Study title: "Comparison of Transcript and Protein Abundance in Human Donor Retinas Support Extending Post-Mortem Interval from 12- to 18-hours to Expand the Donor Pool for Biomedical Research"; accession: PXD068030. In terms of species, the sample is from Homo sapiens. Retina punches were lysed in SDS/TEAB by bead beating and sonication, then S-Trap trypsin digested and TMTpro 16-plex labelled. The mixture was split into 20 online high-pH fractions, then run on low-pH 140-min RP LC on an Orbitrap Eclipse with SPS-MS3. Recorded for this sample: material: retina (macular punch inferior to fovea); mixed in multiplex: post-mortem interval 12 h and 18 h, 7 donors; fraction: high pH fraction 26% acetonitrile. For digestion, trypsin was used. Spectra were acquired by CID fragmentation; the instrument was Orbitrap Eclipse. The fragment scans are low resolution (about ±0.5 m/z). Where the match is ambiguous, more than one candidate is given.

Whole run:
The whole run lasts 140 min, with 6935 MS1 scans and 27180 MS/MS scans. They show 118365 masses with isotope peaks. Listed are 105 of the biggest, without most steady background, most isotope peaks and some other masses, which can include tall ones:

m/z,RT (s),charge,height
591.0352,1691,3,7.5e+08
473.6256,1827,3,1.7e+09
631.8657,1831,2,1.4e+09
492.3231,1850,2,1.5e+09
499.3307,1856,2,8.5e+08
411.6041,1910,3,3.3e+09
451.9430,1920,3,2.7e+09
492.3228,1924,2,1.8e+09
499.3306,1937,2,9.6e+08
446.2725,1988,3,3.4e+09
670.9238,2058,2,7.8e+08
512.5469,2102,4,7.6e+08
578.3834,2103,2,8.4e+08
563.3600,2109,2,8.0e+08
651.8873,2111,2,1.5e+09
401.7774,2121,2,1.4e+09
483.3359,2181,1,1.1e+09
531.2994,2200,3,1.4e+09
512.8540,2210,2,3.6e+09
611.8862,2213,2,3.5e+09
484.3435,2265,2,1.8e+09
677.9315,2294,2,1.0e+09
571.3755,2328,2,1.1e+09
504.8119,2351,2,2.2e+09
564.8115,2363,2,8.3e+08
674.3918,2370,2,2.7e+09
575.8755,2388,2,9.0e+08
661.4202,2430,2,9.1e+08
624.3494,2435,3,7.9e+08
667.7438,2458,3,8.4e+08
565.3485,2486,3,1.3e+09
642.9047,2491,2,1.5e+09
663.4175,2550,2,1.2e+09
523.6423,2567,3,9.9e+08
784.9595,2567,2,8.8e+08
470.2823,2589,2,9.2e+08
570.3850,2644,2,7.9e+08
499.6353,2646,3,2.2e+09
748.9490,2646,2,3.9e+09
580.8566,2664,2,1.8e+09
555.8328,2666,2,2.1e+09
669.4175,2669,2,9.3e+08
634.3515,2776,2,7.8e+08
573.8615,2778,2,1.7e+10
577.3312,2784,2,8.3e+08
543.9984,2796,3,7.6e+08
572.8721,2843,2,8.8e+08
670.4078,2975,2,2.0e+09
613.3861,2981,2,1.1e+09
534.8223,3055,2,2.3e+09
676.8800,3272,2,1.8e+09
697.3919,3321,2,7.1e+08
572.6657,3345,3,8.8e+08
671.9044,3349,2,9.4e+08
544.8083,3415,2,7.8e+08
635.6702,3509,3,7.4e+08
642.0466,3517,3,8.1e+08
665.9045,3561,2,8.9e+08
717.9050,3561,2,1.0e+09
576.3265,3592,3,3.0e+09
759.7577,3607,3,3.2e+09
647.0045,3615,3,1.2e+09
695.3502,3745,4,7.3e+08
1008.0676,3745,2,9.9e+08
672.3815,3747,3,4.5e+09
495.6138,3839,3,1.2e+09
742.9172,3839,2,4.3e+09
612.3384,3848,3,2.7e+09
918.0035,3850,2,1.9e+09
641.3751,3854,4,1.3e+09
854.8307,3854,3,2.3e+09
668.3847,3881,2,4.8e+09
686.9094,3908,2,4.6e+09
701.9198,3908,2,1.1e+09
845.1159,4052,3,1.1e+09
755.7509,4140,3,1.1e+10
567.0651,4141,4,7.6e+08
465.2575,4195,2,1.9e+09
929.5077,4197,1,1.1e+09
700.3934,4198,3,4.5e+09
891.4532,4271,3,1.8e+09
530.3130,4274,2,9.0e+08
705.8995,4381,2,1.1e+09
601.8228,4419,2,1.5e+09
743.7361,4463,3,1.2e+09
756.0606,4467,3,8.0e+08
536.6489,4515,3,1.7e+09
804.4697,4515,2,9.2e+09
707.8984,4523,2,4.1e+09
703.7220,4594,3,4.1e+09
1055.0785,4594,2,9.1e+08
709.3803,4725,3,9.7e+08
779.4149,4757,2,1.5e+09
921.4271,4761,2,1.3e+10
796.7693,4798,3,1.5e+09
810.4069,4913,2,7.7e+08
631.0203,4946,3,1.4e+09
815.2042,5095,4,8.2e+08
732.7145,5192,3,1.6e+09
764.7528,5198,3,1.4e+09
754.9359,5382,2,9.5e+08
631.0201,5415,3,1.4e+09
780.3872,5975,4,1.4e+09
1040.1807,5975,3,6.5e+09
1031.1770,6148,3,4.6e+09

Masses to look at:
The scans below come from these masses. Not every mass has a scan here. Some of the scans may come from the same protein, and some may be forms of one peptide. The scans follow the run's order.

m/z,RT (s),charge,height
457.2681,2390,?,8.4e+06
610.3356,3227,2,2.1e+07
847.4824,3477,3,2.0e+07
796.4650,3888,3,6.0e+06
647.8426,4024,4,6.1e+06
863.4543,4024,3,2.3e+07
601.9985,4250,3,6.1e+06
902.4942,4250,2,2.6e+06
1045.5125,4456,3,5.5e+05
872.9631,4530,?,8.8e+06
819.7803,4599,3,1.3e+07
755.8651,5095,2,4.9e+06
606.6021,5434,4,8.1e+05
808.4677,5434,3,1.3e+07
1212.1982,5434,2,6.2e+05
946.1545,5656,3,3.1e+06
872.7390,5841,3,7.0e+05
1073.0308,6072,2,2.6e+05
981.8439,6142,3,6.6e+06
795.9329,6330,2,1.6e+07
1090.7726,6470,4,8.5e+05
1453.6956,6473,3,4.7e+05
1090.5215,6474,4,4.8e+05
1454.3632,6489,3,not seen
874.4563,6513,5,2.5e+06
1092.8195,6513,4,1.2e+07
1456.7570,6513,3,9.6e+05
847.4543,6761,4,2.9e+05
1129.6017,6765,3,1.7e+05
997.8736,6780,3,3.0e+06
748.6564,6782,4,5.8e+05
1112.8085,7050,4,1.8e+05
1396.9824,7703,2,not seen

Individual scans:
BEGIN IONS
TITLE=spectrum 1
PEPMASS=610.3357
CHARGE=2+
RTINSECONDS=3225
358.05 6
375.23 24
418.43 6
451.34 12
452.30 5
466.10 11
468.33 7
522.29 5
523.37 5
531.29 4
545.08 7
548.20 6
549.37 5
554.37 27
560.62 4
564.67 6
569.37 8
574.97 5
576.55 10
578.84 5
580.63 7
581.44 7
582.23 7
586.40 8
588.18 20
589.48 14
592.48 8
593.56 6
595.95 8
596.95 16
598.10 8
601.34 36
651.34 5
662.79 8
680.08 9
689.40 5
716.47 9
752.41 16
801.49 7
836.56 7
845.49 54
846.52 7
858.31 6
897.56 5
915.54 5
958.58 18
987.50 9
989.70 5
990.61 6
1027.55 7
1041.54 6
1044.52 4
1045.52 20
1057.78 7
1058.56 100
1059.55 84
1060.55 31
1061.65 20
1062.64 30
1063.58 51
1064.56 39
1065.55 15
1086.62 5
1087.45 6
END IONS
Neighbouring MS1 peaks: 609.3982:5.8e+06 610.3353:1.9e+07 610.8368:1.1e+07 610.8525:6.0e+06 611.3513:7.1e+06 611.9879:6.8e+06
Marked peaks:
375.23,y3
651.34,y5
752.41,y6
468.33,b1
569.37,b2
716.47,b3
845.49,b4
958.58,b5
1045.52,b6
1027.55,b6-H2O
601.34,p-H2O++
846.52,b4 M+1
Candidates:
  [+304.2071]-YTFELSR | confident

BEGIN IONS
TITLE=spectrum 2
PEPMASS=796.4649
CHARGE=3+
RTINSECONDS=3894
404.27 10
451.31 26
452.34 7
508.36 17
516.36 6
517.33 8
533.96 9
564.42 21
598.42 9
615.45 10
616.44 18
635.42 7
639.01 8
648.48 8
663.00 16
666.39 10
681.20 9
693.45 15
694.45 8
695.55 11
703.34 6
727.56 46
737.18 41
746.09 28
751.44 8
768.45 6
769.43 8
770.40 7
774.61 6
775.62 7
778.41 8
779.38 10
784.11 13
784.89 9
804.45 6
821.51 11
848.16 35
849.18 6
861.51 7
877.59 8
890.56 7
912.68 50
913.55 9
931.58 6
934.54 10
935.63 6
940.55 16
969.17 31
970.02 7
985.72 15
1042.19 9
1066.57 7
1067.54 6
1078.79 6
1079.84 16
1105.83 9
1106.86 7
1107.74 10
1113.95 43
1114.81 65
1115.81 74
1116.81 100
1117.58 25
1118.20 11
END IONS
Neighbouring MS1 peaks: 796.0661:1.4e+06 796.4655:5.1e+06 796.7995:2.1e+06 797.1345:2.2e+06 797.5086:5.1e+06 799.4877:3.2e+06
Marked peaks:
451.31,y1
564.42,y2
693.45,y3
821.51,y4
934.54,y5
877.59,y9++
985.72,y11++
1066.57,b4
533.96,b4++
598.42,b5++
663.00,b6++
727.56,b7++
784.11,b8++
848.16,b9++
912.68,b10++
969.17,b11++
804.45,y4-NH3
616.44,b3-H2O
452.34,y1 M+1
694.45,y3 M+1
935.63,y5 M+1
Candidates:
  [+304.2071]-LSEK[+304.2071]EEEIQELK[+304.2071] | confident

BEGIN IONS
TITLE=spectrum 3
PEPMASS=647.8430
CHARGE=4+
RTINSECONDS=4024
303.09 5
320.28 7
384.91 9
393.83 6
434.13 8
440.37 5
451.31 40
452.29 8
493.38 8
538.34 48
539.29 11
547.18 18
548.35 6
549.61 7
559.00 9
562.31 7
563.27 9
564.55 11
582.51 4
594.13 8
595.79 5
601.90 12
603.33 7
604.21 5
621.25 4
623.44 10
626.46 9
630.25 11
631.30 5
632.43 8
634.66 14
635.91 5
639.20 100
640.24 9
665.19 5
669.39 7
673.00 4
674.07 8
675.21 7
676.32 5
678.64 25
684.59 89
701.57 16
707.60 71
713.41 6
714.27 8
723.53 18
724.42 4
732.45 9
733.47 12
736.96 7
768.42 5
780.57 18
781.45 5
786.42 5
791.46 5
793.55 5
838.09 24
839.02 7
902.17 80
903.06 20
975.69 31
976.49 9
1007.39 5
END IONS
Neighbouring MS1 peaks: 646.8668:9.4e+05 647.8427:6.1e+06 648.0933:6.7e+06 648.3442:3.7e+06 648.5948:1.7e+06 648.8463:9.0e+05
Marked peaks:
451.31,y1
538.34,y2
639.20,y3
786.42,y4
547.18,b2
791.46,b4
493.38,b6++
623.44,b8++
723.53,b10++
780.57,b11++
838.09,b12++
902.17,b13++
975.69,b14++
768.42,y4-H2O
714.27,b10-H2O++
452.29,y1 M+1
539.29,y2 M+1
548.35,b2 M+1
640.24,y3 M+1
Candidates:
  [+304.2071]-EIEN[+0.9840]GHIFTVNDQFTSK[+304.2071] | probable

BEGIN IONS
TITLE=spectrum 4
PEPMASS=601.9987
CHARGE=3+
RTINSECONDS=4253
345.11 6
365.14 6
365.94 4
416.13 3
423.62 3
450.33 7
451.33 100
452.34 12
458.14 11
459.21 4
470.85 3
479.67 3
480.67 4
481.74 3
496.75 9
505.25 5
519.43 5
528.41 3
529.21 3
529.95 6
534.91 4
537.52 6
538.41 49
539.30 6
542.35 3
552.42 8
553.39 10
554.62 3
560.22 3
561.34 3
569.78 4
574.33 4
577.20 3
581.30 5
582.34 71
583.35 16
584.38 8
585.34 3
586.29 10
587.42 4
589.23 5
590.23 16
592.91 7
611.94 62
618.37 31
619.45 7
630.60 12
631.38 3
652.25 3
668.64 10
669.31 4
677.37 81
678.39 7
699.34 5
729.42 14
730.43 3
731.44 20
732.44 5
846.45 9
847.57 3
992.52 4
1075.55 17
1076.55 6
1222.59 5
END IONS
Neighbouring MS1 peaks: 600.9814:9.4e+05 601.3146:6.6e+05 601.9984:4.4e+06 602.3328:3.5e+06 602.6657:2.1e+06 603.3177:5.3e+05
Marked peaks:
451.33,y1
582.34,y2
729.42,y3
479.67,y5++
505.25,b2
618.37,b3
731.44,b4
846.45,b5
1075.55,b7
538.41,b7++
1222.59,b8
611.94,b8++
677.37,b9++
590.23,a3
452.34,y1 M+1
583.35,y2 M+1
619.45,b3 M+1
730.43,y3 M+1
732.44,b4 M+1
847.57,b5 M+1
1076.55,b7 M+1
Candidates:
  [+304.2071]-EAILDNDFMK[+304.2071] | confident

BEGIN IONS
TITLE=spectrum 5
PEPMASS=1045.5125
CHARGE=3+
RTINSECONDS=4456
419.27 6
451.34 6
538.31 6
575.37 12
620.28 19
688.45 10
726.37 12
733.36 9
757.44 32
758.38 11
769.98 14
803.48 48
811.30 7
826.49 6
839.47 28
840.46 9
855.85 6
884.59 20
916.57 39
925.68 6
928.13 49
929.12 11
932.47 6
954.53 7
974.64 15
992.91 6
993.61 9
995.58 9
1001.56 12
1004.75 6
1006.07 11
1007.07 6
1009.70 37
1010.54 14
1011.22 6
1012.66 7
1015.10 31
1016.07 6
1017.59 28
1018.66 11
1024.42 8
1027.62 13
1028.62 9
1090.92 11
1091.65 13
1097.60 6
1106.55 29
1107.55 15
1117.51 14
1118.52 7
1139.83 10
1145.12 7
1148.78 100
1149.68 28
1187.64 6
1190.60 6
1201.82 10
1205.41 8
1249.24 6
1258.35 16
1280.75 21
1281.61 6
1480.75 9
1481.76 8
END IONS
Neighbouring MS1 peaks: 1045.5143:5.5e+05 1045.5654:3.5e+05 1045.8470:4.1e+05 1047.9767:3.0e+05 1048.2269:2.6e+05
Marked peaks:
620.28,y6
733.36,y7
1106.55,y10
769.98,y11++
855.85,y13++
884.59,y14++
928.13,y15++
1009.70,y16++
1090.92,y17++
1148.78,y18++
1205.41,y19++
575.37,b3
726.37,b4
839.47,b5
954.53,b6
1117.51,b7
1015.10,b13++
1145.12,b15++
1201.82,b16++
1258.35,b17++
1480.75,b22++
1006.07,b13-H2O++
1249.24,b17-H2O++
1280.75,y20++ or b8
840.46,b5 M+1
1107.55,y10 M+1
1118.52,b7 M+1
Candidates:
  [+304.2071]-GVNC[+47.9847]IDYYSGGDK[+304.2071]PYLISGADDR | probable

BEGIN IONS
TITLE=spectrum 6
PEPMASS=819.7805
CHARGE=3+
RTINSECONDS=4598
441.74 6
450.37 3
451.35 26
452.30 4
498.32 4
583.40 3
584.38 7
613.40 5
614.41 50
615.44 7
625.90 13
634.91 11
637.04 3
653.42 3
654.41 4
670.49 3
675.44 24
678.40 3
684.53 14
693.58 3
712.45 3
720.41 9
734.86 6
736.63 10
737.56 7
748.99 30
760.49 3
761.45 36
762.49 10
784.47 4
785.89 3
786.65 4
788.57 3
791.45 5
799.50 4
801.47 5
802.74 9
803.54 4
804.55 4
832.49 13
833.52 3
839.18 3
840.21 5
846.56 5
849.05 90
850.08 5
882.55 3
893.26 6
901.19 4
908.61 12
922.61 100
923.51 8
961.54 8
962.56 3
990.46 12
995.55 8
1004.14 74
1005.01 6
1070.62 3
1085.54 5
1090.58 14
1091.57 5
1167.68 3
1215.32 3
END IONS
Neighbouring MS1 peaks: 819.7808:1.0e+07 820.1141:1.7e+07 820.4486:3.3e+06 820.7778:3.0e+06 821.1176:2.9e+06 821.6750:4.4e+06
Marked peaks:
451.35,y1
614.41,y2
761.45,y3
832.49,y4
961.54,y5
1090.58,y6
788.57,y11++
613.40,b3
712.45,b4
882.55,b6
441.74,b6++
995.55,b7
498.32,b7++
1167.68,b9
584.38,b9++
634.91,b10++
684.53,b11++
748.99,b12++
849.05,b14++
922.61,b15++
1004.14,b16++
625.90,b10-H2O++
675.44,b11-H2O++
452.30,y1 M+1
615.44,y2 M+1
762.49,y3 M+1
833.52,y4 M+1
962.56,y5 M+1
1091.57,y6 M+1
Candidates:
  [+304.2071]-NHGVVALGDTVEEAFYK[+304.2071] | confident

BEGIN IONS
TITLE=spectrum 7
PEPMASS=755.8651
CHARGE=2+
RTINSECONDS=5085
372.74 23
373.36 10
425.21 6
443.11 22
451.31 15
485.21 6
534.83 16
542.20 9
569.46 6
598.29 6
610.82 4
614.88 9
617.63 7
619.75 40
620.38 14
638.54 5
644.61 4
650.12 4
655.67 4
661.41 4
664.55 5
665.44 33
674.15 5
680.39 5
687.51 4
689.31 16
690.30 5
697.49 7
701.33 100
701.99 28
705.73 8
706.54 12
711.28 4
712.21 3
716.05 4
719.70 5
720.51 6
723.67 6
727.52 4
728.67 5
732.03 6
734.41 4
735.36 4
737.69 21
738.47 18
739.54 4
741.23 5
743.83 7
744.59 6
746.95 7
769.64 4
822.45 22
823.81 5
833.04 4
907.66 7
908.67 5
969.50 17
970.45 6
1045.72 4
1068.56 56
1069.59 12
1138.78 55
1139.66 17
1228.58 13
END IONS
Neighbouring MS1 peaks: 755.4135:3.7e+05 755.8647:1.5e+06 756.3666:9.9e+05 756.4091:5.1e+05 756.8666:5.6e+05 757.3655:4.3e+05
Marked peaks:
443.11,y3
542.20,y4
689.31,y5
822.45,b5
969.50,b6
1068.56,b7
1228.58,b8
425.21,y3-H2O
746.95,p-H2O++
690.30,y5 M+1
970.45,b6 M+1
1069.59,b7 M+1
Candidates:
  [+304.2071]-TAMDVFVC[+57.0215]TY | confident

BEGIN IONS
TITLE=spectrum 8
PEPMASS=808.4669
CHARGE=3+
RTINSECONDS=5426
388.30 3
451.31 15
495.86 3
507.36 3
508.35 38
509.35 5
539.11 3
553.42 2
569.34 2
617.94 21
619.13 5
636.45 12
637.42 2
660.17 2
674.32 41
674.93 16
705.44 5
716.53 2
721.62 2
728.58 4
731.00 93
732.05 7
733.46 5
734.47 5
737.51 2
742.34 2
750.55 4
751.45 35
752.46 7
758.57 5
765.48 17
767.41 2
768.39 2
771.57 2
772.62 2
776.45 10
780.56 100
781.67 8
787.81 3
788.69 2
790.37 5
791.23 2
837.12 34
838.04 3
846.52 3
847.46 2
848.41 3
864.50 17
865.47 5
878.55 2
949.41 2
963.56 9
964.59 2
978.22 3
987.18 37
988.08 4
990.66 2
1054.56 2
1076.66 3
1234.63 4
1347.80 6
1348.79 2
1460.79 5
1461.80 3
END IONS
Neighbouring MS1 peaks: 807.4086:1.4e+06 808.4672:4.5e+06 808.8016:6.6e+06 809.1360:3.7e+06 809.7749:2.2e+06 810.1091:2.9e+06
Marked peaks:
451.31,y1
508.35,y2
636.45,y3
751.45,y4
864.50,y5
963.56,y6
1076.66,y7
705.44,b4
990.66,b7
553.42,b8++
1234.63,b9
617.94,b9++
1347.80,b10
674.32,b10++
1460.79,b11
731.00,b11++
780.56,b12++
837.12,b13++
987.18,b16++
733.46,y4-H2O
734.47,y4-NH3
846.52,y5-H2O
771.57,b12-H2O++
776.45,a5
509.35,y2 M+1
637.42,y3 M+1
752.46,y4 M+1
865.47,y5 M+1
964.59,y6 M+1
1348.79,b10 M+1
1461.80,b11 M+1
Candidates:
  [+304.2071]-LSTVVDADEIIVLDQGK[+304.2071] | confident

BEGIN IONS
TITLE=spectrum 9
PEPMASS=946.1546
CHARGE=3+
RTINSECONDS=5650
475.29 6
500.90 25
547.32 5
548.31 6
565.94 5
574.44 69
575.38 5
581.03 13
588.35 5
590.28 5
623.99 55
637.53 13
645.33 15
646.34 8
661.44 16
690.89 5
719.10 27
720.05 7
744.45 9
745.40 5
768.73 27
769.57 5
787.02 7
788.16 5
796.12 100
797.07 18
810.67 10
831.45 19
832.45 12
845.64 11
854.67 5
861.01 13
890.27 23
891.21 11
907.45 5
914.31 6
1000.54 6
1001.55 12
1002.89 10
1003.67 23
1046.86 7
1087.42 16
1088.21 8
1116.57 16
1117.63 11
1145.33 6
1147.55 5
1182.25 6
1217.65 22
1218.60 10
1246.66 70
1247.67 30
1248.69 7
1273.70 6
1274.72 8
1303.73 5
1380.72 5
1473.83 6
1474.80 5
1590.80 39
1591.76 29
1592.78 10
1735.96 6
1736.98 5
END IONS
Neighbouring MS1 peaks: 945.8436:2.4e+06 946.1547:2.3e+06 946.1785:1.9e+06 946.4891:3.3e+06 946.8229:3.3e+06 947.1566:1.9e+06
Marked peaks:
548.31,y4
1001.55,y8
1116.57,y9
1217.65,y10
1380.72,y11
690.89,y11++
1590.80,y13
796.12,y13++
845.64,y14++
547.32,b2
661.44,b3
1000.54,b6
500.90,b6++
1147.55,b7
574.44,b7++
1246.66,b8
623.99,b8++
810.67,b11++
861.01,b12++
1145.33,b17++
787.02,y13-H2O++
1117.63,y9 M+1
1218.60,y10 M+1
1247.67,b8 M+1
1591.76,y13 M+1
Candidates:
  [+304.2071]-IENPNQFVPLYTDPQEVLEMR | confident

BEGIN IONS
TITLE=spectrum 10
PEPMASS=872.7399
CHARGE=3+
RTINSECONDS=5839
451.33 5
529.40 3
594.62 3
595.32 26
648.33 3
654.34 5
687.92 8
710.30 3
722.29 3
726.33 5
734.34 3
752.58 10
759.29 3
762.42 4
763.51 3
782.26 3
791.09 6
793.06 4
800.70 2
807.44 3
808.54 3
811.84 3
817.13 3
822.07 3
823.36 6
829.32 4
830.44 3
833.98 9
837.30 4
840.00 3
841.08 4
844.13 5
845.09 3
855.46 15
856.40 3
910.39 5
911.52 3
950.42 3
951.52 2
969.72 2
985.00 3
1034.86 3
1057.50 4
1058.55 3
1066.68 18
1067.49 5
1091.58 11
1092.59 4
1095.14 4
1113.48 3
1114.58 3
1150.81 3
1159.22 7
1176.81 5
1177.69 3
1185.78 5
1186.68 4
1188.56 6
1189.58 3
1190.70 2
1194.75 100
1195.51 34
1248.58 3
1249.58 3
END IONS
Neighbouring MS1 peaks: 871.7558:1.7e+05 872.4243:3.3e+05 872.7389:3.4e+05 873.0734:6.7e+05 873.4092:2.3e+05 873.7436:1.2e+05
Marked peaks:
648.33,y6
762.42,y7
950.42,y9
1113.48,y10
782.26,b4
910.39,b5
1188.56,b7
687.92,b8++
752.58,b9++
833.98,b10++
1066.68,b14++
1194.75,b17++
911.52,b5 M+1
1189.58,b7 M+1
Candidates:
  [+304.2071]-EYANQFMWEYSTNYGQAPL | probable

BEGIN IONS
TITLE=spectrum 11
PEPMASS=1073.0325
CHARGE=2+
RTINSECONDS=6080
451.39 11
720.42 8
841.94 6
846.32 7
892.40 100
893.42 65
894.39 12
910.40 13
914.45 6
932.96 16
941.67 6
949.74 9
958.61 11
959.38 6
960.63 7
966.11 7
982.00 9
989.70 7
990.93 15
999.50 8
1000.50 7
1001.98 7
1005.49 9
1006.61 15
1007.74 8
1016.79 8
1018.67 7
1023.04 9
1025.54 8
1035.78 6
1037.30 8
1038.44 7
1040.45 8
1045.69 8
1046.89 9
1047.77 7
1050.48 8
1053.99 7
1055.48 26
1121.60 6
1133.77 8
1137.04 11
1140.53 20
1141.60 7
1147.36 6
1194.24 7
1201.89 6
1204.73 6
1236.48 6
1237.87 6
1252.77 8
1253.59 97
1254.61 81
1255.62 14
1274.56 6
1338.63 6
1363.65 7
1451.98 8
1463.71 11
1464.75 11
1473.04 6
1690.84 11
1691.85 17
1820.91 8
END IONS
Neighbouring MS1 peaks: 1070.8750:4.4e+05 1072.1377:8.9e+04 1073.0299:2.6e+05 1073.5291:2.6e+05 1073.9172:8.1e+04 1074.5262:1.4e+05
Marked peaks:
892.40,y7
1005.49,y8
1025.54,b7
1140.53,b8
1253.59,b9
1463.71,b11
1690.84,b13
1236.48,b9-NH3
893.42,y7 M+1
1141.60,b8 M+1
1254.61,b9 M+1
1464.75,b11 M+1
Candidates:
  [+304.2071]-LMSSNSTDLPLNIEC[+57.0215]F | likely

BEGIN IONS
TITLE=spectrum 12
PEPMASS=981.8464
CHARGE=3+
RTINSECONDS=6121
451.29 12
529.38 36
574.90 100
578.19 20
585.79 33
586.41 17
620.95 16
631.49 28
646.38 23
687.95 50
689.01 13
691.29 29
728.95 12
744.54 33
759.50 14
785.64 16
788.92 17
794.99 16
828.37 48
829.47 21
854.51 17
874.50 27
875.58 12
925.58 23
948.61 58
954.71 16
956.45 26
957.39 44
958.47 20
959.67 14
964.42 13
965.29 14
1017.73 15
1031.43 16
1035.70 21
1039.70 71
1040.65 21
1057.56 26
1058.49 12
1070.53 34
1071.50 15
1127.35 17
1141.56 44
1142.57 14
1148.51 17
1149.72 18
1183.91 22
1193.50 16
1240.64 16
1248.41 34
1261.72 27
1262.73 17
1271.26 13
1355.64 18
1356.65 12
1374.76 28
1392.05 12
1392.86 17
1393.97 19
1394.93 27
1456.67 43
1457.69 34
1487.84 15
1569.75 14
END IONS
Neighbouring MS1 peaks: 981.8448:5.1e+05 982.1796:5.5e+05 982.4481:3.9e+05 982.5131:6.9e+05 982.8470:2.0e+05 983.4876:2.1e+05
Marked peaks:
578.19,y4
691.29,y5
828.37,y6
957.39,y7
1070.53,y8
1141.56,y9
1240.64,y10
620.95,y10++
1355.64,y11
1456.67,y12
728.95,y12++
1569.75,y13
785.64,y13++
1035.70,y17++
1149.72,y19++
646.38,b3
759.50,b4
874.50,b5
1148.51,b7
574.90,b7++
1374.76,b9
687.95,b9++
1487.84,b10
744.54,b10++
794.99,b11++
1127.35,b17++
1183.91,b18++
1248.41,b19++
1261.72,b8 or y21-H2O++
829.47,y6 M+1
875.58,b5 M+1
958.47,y7 M+1
1071.50,y8 M+1
1142.57,y9 M+1
1356.65,y11 M+1
1457.69,y12 M+1
Candidates:
  [+304.2071]-VLELDNC[+57.0215]LLITDVALEHLENC[+57.0215]R | confident

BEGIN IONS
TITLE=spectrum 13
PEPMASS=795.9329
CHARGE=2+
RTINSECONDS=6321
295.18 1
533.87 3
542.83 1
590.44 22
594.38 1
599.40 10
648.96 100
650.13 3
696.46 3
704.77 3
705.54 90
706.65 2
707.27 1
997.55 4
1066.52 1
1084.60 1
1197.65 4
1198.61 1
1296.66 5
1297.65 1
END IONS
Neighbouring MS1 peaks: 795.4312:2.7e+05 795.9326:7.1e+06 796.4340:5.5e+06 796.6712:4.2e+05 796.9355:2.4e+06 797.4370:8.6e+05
Marked peaks:
295.18,y2
594.38,y5
696.46,b3
997.55,b6
1084.60,b7
1197.65,b8
599.40,b8++
1296.66,b9
1066.52,b7-H2O
1198.61,b8 M+1
1297.65,b9 M+1
Candidates:
  [+304.2071]-EDFTSLSLVLY | probable

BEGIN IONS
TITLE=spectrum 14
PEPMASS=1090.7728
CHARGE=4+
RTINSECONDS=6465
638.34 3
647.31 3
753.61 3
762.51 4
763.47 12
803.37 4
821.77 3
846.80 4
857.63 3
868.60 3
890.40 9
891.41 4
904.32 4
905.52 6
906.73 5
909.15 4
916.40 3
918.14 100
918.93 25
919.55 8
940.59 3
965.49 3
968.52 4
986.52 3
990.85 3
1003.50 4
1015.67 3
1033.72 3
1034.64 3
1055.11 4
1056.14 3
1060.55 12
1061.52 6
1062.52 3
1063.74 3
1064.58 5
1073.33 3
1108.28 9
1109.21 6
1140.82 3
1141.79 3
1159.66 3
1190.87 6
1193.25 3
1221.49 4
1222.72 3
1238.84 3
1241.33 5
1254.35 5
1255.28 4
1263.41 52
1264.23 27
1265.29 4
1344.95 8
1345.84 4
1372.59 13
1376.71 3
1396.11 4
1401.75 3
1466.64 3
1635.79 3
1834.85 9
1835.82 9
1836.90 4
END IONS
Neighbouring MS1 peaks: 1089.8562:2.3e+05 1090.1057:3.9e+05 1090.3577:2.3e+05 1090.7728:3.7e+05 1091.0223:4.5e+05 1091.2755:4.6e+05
Marked peaks:
803.37,y7
890.40,y8
1003.50,y9
1060.55,y10
1159.66,y11
1376.71,y13
1263.41,y23++
968.52,b7
1834.85,b14
918.14,b14++
1241.33,b20++
986.52,y9-NH3
1108.28,b18-H2O++
1061.52,y10 M+1
1835.82,b14 M+1
Candidates:
  [+304.2071]-LFGGSSDLM[+15.9949]DYDNVPTTVFTPLEYGC[+57.0215]VGLSEEEAVAR selected as M+1 | probable

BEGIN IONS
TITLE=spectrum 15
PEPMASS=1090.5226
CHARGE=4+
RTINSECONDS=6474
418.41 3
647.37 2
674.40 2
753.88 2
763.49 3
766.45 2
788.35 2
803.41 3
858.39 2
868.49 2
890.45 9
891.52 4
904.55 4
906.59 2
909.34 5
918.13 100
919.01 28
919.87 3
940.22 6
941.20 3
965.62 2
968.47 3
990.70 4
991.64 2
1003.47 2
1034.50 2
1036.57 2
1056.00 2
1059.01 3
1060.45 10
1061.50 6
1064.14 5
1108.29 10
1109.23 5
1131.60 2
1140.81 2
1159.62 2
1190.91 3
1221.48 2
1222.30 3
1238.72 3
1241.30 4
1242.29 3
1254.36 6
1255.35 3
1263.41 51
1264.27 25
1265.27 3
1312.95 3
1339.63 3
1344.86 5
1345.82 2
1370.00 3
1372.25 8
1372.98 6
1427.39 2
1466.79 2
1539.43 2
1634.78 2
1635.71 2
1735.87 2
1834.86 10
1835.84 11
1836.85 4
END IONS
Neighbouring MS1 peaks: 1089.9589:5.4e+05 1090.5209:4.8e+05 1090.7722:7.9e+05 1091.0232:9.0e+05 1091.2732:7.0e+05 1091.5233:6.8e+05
Marked peaks:
674.40,y6
803.41,y7
890.45,y8
1003.47,y9
1060.45,y10
1159.62,y11
990.70,y18++
1064.14,y19++
1263.41,y23++
1312.95,y24++
1427.39,y26++
418.41,b1
766.45,b5
968.47,b7
1735.87,b13
1834.86,b14
918.13,b14++
1241.30,b20++
1108.29,b18-H2O++
1061.50,y10 M+1
1835.84,b14 M+1
Candidates:
  [+304.2071]-LFGGSSDLM[+15.9949]DYDNVPTTVFTPLEYGC[+57.0215]VGLSEEEAVAR | confident

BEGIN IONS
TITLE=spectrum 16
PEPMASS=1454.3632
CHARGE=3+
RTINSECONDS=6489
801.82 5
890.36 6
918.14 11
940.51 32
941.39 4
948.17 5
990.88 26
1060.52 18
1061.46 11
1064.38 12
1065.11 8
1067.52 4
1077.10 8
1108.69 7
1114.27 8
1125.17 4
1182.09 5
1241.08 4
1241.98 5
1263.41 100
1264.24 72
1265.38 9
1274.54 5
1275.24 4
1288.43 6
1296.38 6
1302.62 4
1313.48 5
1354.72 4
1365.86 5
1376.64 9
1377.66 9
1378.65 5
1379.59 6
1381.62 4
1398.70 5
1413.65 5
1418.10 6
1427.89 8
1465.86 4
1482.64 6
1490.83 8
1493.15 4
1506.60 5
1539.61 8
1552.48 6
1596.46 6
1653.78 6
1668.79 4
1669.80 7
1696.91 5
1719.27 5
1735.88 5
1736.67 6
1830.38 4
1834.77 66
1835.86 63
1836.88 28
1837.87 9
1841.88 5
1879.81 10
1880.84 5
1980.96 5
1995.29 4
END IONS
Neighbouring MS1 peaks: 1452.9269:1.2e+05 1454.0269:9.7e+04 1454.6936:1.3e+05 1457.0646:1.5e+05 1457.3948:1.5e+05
Marked peaks:
890.36,y8
1060.52,y10
1376.64,y13
1539.61,y14
1668.79,y15
990.88,y18++
1064.38,y19++
1263.41,y23++
1506.60,b11
1735.88,b13
1834.77,b14
918.14,b14++
1241.08,b20++
1302.62,y12-NH3
1669.80,b28-H2O++
1061.46,y10 M+1
1377.66,y13 M+1
1835.86,b14 M+1
Candidates:
  [+304.2071]-LFGGSSDLM[+15.9949]DYDNVPTTVFTPLEYGC[+57.0215]VGLSEEEAVAR selected as M+2 | probable

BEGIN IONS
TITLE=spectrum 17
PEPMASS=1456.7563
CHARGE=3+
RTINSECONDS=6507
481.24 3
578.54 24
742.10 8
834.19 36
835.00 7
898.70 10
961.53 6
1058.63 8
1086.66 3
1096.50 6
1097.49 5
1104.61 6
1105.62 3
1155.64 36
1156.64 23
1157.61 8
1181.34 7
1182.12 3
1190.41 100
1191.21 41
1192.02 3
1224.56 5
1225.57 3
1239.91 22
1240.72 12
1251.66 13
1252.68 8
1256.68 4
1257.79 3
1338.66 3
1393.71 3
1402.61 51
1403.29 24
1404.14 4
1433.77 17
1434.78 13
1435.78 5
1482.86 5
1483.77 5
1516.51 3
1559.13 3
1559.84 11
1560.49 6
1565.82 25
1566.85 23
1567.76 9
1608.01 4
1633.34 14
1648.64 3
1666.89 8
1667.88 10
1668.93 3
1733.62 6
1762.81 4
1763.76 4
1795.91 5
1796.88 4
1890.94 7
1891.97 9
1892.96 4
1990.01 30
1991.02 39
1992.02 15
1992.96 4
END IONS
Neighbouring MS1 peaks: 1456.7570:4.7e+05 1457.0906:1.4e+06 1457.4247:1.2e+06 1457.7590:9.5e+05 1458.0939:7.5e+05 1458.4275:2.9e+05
Marked peaks:
961.53,y7
481.24,y7++
1058.63,y8
1155.64,y9
578.54,y9++
1256.68,y10
1482.86,y12
742.10,y12++
1666.89,y14
834.19,y14++
1795.91,y15
898.70,y15++
1190.41,y20++
1239.91,y21++
1402.61,y24++
1559.13,y27++
1104.61,b7
1251.66,b8
1338.66,b9
1565.82,b11
1990.01,b15
1891.97,y16-NH3
1086.66,b7-H2O
1433.77,b10-H2O
1105.62,b7 M+1
1156.64,y9 M+1
1252.68,b8 M+1
1257.79,y10 M+1
1434.78,b10-H2O M+1
1483.77,y12 M+1
1566.85,b11 M+1
1796.88,y15 M+1
1892.96,y16-NH3 M+1
1991.02,b15 M+1
Candidates:
  [+304.2071]-EIDLESIFSLNPDLVPDEEIEPSPETPPPPASSAK[+304.2071] | probable

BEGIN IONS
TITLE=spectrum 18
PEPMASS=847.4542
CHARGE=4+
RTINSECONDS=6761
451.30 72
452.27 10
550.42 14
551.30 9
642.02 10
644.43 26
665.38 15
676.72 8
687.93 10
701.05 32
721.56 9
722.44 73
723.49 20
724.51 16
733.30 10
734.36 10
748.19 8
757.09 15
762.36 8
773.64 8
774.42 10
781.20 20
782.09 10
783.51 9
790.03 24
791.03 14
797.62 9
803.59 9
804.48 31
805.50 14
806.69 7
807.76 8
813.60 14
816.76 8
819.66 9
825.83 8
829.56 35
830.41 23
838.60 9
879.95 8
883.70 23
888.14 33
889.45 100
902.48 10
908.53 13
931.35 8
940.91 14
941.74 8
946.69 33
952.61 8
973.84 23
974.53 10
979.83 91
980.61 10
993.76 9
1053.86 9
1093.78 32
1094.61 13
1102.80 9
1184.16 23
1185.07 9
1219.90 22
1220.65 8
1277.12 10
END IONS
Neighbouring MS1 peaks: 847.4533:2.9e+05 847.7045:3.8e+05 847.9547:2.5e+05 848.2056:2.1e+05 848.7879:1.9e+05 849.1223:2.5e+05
Marked peaks:
451.30,y1
550.42,y2
665.38,y3
722.44,y4
642.02,y9++
804.48,b5
701.05,b11++
838.60,b13++
888.14,b14++
952.61,b15++
1102.80,b18++
1184.16,b19++
1219.90,b20++
1277.12,b21++
829.56,b13-H2O++
1093.78,b18-H2O++
452.27,y1 M+1
723.49,y4 M+1
805.50,b5 M+1
Candidates:
  [+304.2071]-GLDLTPEAEGIQFVENSVYANIGDVK[+304.2071] | probable

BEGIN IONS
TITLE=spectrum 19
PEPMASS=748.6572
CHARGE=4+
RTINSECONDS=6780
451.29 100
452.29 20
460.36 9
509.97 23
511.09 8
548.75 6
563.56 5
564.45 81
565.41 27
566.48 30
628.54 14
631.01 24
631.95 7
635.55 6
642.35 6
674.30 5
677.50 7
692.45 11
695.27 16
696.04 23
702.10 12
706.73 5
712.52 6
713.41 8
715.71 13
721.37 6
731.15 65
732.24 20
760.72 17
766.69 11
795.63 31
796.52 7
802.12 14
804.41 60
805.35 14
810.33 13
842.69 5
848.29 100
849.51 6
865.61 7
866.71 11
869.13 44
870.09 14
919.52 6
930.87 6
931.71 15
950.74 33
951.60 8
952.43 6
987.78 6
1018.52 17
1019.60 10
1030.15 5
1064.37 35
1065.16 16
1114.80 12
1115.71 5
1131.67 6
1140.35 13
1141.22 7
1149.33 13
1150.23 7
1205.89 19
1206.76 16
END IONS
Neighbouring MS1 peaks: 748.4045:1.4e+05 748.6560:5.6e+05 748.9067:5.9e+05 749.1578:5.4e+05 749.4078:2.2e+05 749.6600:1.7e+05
Marked peaks:
451.29,y1
564.45,y2
677.50,y3
865.61,y5
628.54,y8++
702.10,y9++
766.69,y10++
802.12,y11++
866.71,y12++
987.78,y14++
919.52,b6
1018.52,b7
1131.67,b8
566.48,b8++
631.01,b9++
695.27,b10++
731.15,b11++
795.63,b12++
869.13,b13++
950.74,b14++
1064.37,b16++
1114.80,b17++
1149.33,b18-H2O++
1205.89,b19-H2O++
452.29,y1 M+1
565.41,y2 M+1
1019.60,b7 M+1
Candidates:
  [+304.2071]-DLAEEGVLEEAEFYNITSLIK[+304.2071] | confident

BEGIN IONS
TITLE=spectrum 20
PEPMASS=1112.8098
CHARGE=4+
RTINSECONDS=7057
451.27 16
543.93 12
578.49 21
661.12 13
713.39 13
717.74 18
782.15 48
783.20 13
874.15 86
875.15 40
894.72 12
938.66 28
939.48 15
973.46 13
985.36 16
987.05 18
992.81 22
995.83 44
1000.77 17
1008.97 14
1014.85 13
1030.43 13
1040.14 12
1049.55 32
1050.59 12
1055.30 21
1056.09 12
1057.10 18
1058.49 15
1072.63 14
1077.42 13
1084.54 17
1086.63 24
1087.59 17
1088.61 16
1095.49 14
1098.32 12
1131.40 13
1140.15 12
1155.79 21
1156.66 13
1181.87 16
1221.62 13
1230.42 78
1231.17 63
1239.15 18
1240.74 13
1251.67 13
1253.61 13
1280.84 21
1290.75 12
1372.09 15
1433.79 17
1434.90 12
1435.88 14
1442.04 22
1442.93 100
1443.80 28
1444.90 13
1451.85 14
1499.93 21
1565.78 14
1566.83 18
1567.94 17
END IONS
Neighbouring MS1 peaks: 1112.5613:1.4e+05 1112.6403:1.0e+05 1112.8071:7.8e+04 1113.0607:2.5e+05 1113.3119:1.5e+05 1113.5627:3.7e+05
Compared with scan 17, this peptide measures about 79.96 Da heavier. Recurring here: that scan's b8, b11, y8, y9 and y9++. Moved by the same mass, divided by the ion's charge: scan 17's y12++ to 782.15, y14++ to 874.15, y15++ to 938.66.
Marked peaks:
451.27,y1
1058.49,y8
1155.79,y9
578.49,y9++
782.15,y12++
874.15,y14++
938.66,y15++
1181.87,y19++
1251.67,b8
1451.85,b10
1565.78,b11
995.83,b15++
973.46,b6-H2O
1086.63,b7-H2O
1230.42,y20++ or b19++
1087.59,b7-H2O M+1
1156.66,y9 M+1
Candidates:
  [+304.2071]-EIDLESIFSLNPDLVPDEEIEPSPET[+79.9663]PPPPASSAK[+304.2071] | possible
  [+304.2071]-EIDLESIFSLNPDLVPDEEIEPS[+79.9663]PETPPPPASSAK[+304.2071] | unlikely

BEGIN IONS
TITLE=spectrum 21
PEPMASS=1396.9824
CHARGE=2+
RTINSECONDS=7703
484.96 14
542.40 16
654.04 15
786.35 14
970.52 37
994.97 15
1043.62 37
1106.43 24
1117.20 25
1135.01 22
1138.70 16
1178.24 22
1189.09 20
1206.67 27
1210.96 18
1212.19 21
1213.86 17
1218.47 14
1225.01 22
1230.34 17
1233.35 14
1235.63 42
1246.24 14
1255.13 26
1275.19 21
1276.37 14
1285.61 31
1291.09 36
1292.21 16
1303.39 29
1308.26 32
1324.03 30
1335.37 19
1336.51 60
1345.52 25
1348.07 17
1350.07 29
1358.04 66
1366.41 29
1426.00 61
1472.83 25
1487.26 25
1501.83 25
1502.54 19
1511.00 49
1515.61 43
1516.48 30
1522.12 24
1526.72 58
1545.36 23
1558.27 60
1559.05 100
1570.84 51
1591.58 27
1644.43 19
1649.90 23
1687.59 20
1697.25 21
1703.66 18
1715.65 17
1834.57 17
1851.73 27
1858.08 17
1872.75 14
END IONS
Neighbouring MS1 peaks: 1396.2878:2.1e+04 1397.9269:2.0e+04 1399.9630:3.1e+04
Marked peaks: no ion series assigned
Candidates: unassigned

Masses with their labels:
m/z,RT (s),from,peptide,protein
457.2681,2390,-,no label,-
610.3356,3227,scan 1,[+304.2071]-YTFELSR,GC
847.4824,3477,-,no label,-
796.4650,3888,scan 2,[+304.2071]-LSEK[+304.2071]EEEIQELK[+304.2071],PRKG1
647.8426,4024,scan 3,[+304.2071]-EIEN[+0.9840]GHIFTVNDQFTSK[+304.2071],CUL3
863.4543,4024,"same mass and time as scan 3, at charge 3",[+304.2071]-EIEN[+0.9840]GHIFTVNDQFTSK[+304.2071],CUL3
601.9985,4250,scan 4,[+304.2071]-EAILDNDFMK[+304.2071],PRKG1
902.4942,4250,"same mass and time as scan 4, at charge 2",[+304.2071]-EAILDNDFMK[+304.2071],PRKG1
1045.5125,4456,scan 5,[+304.2071]-GVNC[+47.9847]IDYYSGGDK[+304.2071]PYLISGADDR,COPB2
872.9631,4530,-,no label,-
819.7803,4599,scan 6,[+304.2071]-NHGVVALGDTVEEAFYK[+304.2071],ADD2
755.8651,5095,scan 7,[+304.2071]-TAMDVFVC[+57.0215]TY,GC
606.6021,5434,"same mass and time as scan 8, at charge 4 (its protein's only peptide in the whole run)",[+304.2071]-LSTVVDADEIIVLDQGK[+304.2071],ABCB7 (rests on one peptide)
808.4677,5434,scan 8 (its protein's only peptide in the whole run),[+304.2071]-LSTVVDADEIIVLDQGK[+304.2071],ABCB7 (rests on one peptide)
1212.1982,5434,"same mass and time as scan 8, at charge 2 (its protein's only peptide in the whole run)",[+304.2071]-LSTVVDADEIIVLDQGK[+304.2071],ABCB7 (rests on one peptide)
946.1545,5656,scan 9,[+304.2071]-IENPNQFVPLYTDPQEVLEMR,ADD2
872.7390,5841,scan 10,[+304.2071]-EYANQFMWEYSTNYGQAPL,GC
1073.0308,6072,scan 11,[+304.2071]-LMSSNSTDLPLNIEC[+57.0215]F (uncertain),"HSPH1, if the peptide is right"
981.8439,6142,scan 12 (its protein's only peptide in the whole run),[+304.2071]-VLELDNC[+57.0215]LLITDVALEHLENC[+57.0215]R,FBXL2 (rests on one peptide)
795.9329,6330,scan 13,[+304.2071]-EDFTSLSLVLY,GC
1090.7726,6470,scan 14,[+304.2071]-LFGGSSDLM[+15.9949]DYDNVPTTVFTPLEYGC[+57.0215]VGLSEEEAVAR selected as M+1,TXNRD2
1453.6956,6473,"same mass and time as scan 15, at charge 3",[+304.2071]-LFGGSSDLM[+15.9949]DYDNVPTTVFTPLEYGC[+57.0215]VGLSEEEAVAR,TXNRD2
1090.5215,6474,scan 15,[+304.2071]-LFGGSSDLM[+15.9949]DYDNVPTTVFTPLEYGC[+57.0215]VGLSEEEAVAR,TXNRD2
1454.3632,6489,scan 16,[+304.2071]-LFGGSSDLM[+15.9949]DYDNVPTTVFTPLEYGC[+57.0215]VGLSEEEAVAR selected as M+2,TXNRD2
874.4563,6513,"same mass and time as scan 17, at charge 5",[+304.2071]-EIDLESIFSLNPDLVPDEEIEPSPETPPPPASSAK[+304.2071],KIF2A
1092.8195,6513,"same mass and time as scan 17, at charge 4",[+304.2071]-EIDLESIFSLNPDLVPDEEIEPSPETPPPPASSAK[+304.2071],KIF2A
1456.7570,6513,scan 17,[+304.2071]-EIDLESIFSLNPDLVPDEEIEPSPETPPPPASSAK[+304.2071],KIF2A
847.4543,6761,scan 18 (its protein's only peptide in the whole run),[+304.2071]-GLDLTPEAEGIQFVENSVYANIGDVK[+304.2071],FRMPD4 (rests on one peptide)
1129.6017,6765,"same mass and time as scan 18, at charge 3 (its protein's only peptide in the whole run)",[+304.2071]-GLDLTPEAEGIQFVENSVYANIGDVK[+304.2071],FRMPD4 (rests on one peptide)
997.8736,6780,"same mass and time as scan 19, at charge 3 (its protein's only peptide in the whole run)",[+304.2071]-DLAEEGVLEEAEFYNITSLIK[+304.2071],KCTD5 (rests on one peptide)
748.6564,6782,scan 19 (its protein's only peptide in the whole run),[+304.2071]-DLAEEGVLEEAEFYNITSLIK[+304.2071],KCTD5 (rests on one peptide)
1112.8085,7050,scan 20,[+304.2071]-EIDLESIFSLNPDLVPDEEIEPSPET[+79.9663]PPPPASSAK[+304.2071] (uncertain),"KIF2A, if the peptide is right"
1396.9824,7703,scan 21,no label,-

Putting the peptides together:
- Scans 1, 7, 10 and 13: 4 peptides of Vitamin D-binding protein (GC, P02774). These scans cover residues 38-48, 154-172, 304-313 and 346-352 of its 474 residues.
- Scans 2 and 4: 2 peptides of cGMP-dependent protein kinase 1 (PRKG1, Q13976). These scans cover residues 26-37 and 96-105 of its 671 residues.
- Scans 6 and 9: 2 peptides of Beta-adducin (ADD2, P35612). These scans cover residues 289-305 and 479-499 of its 726 residues.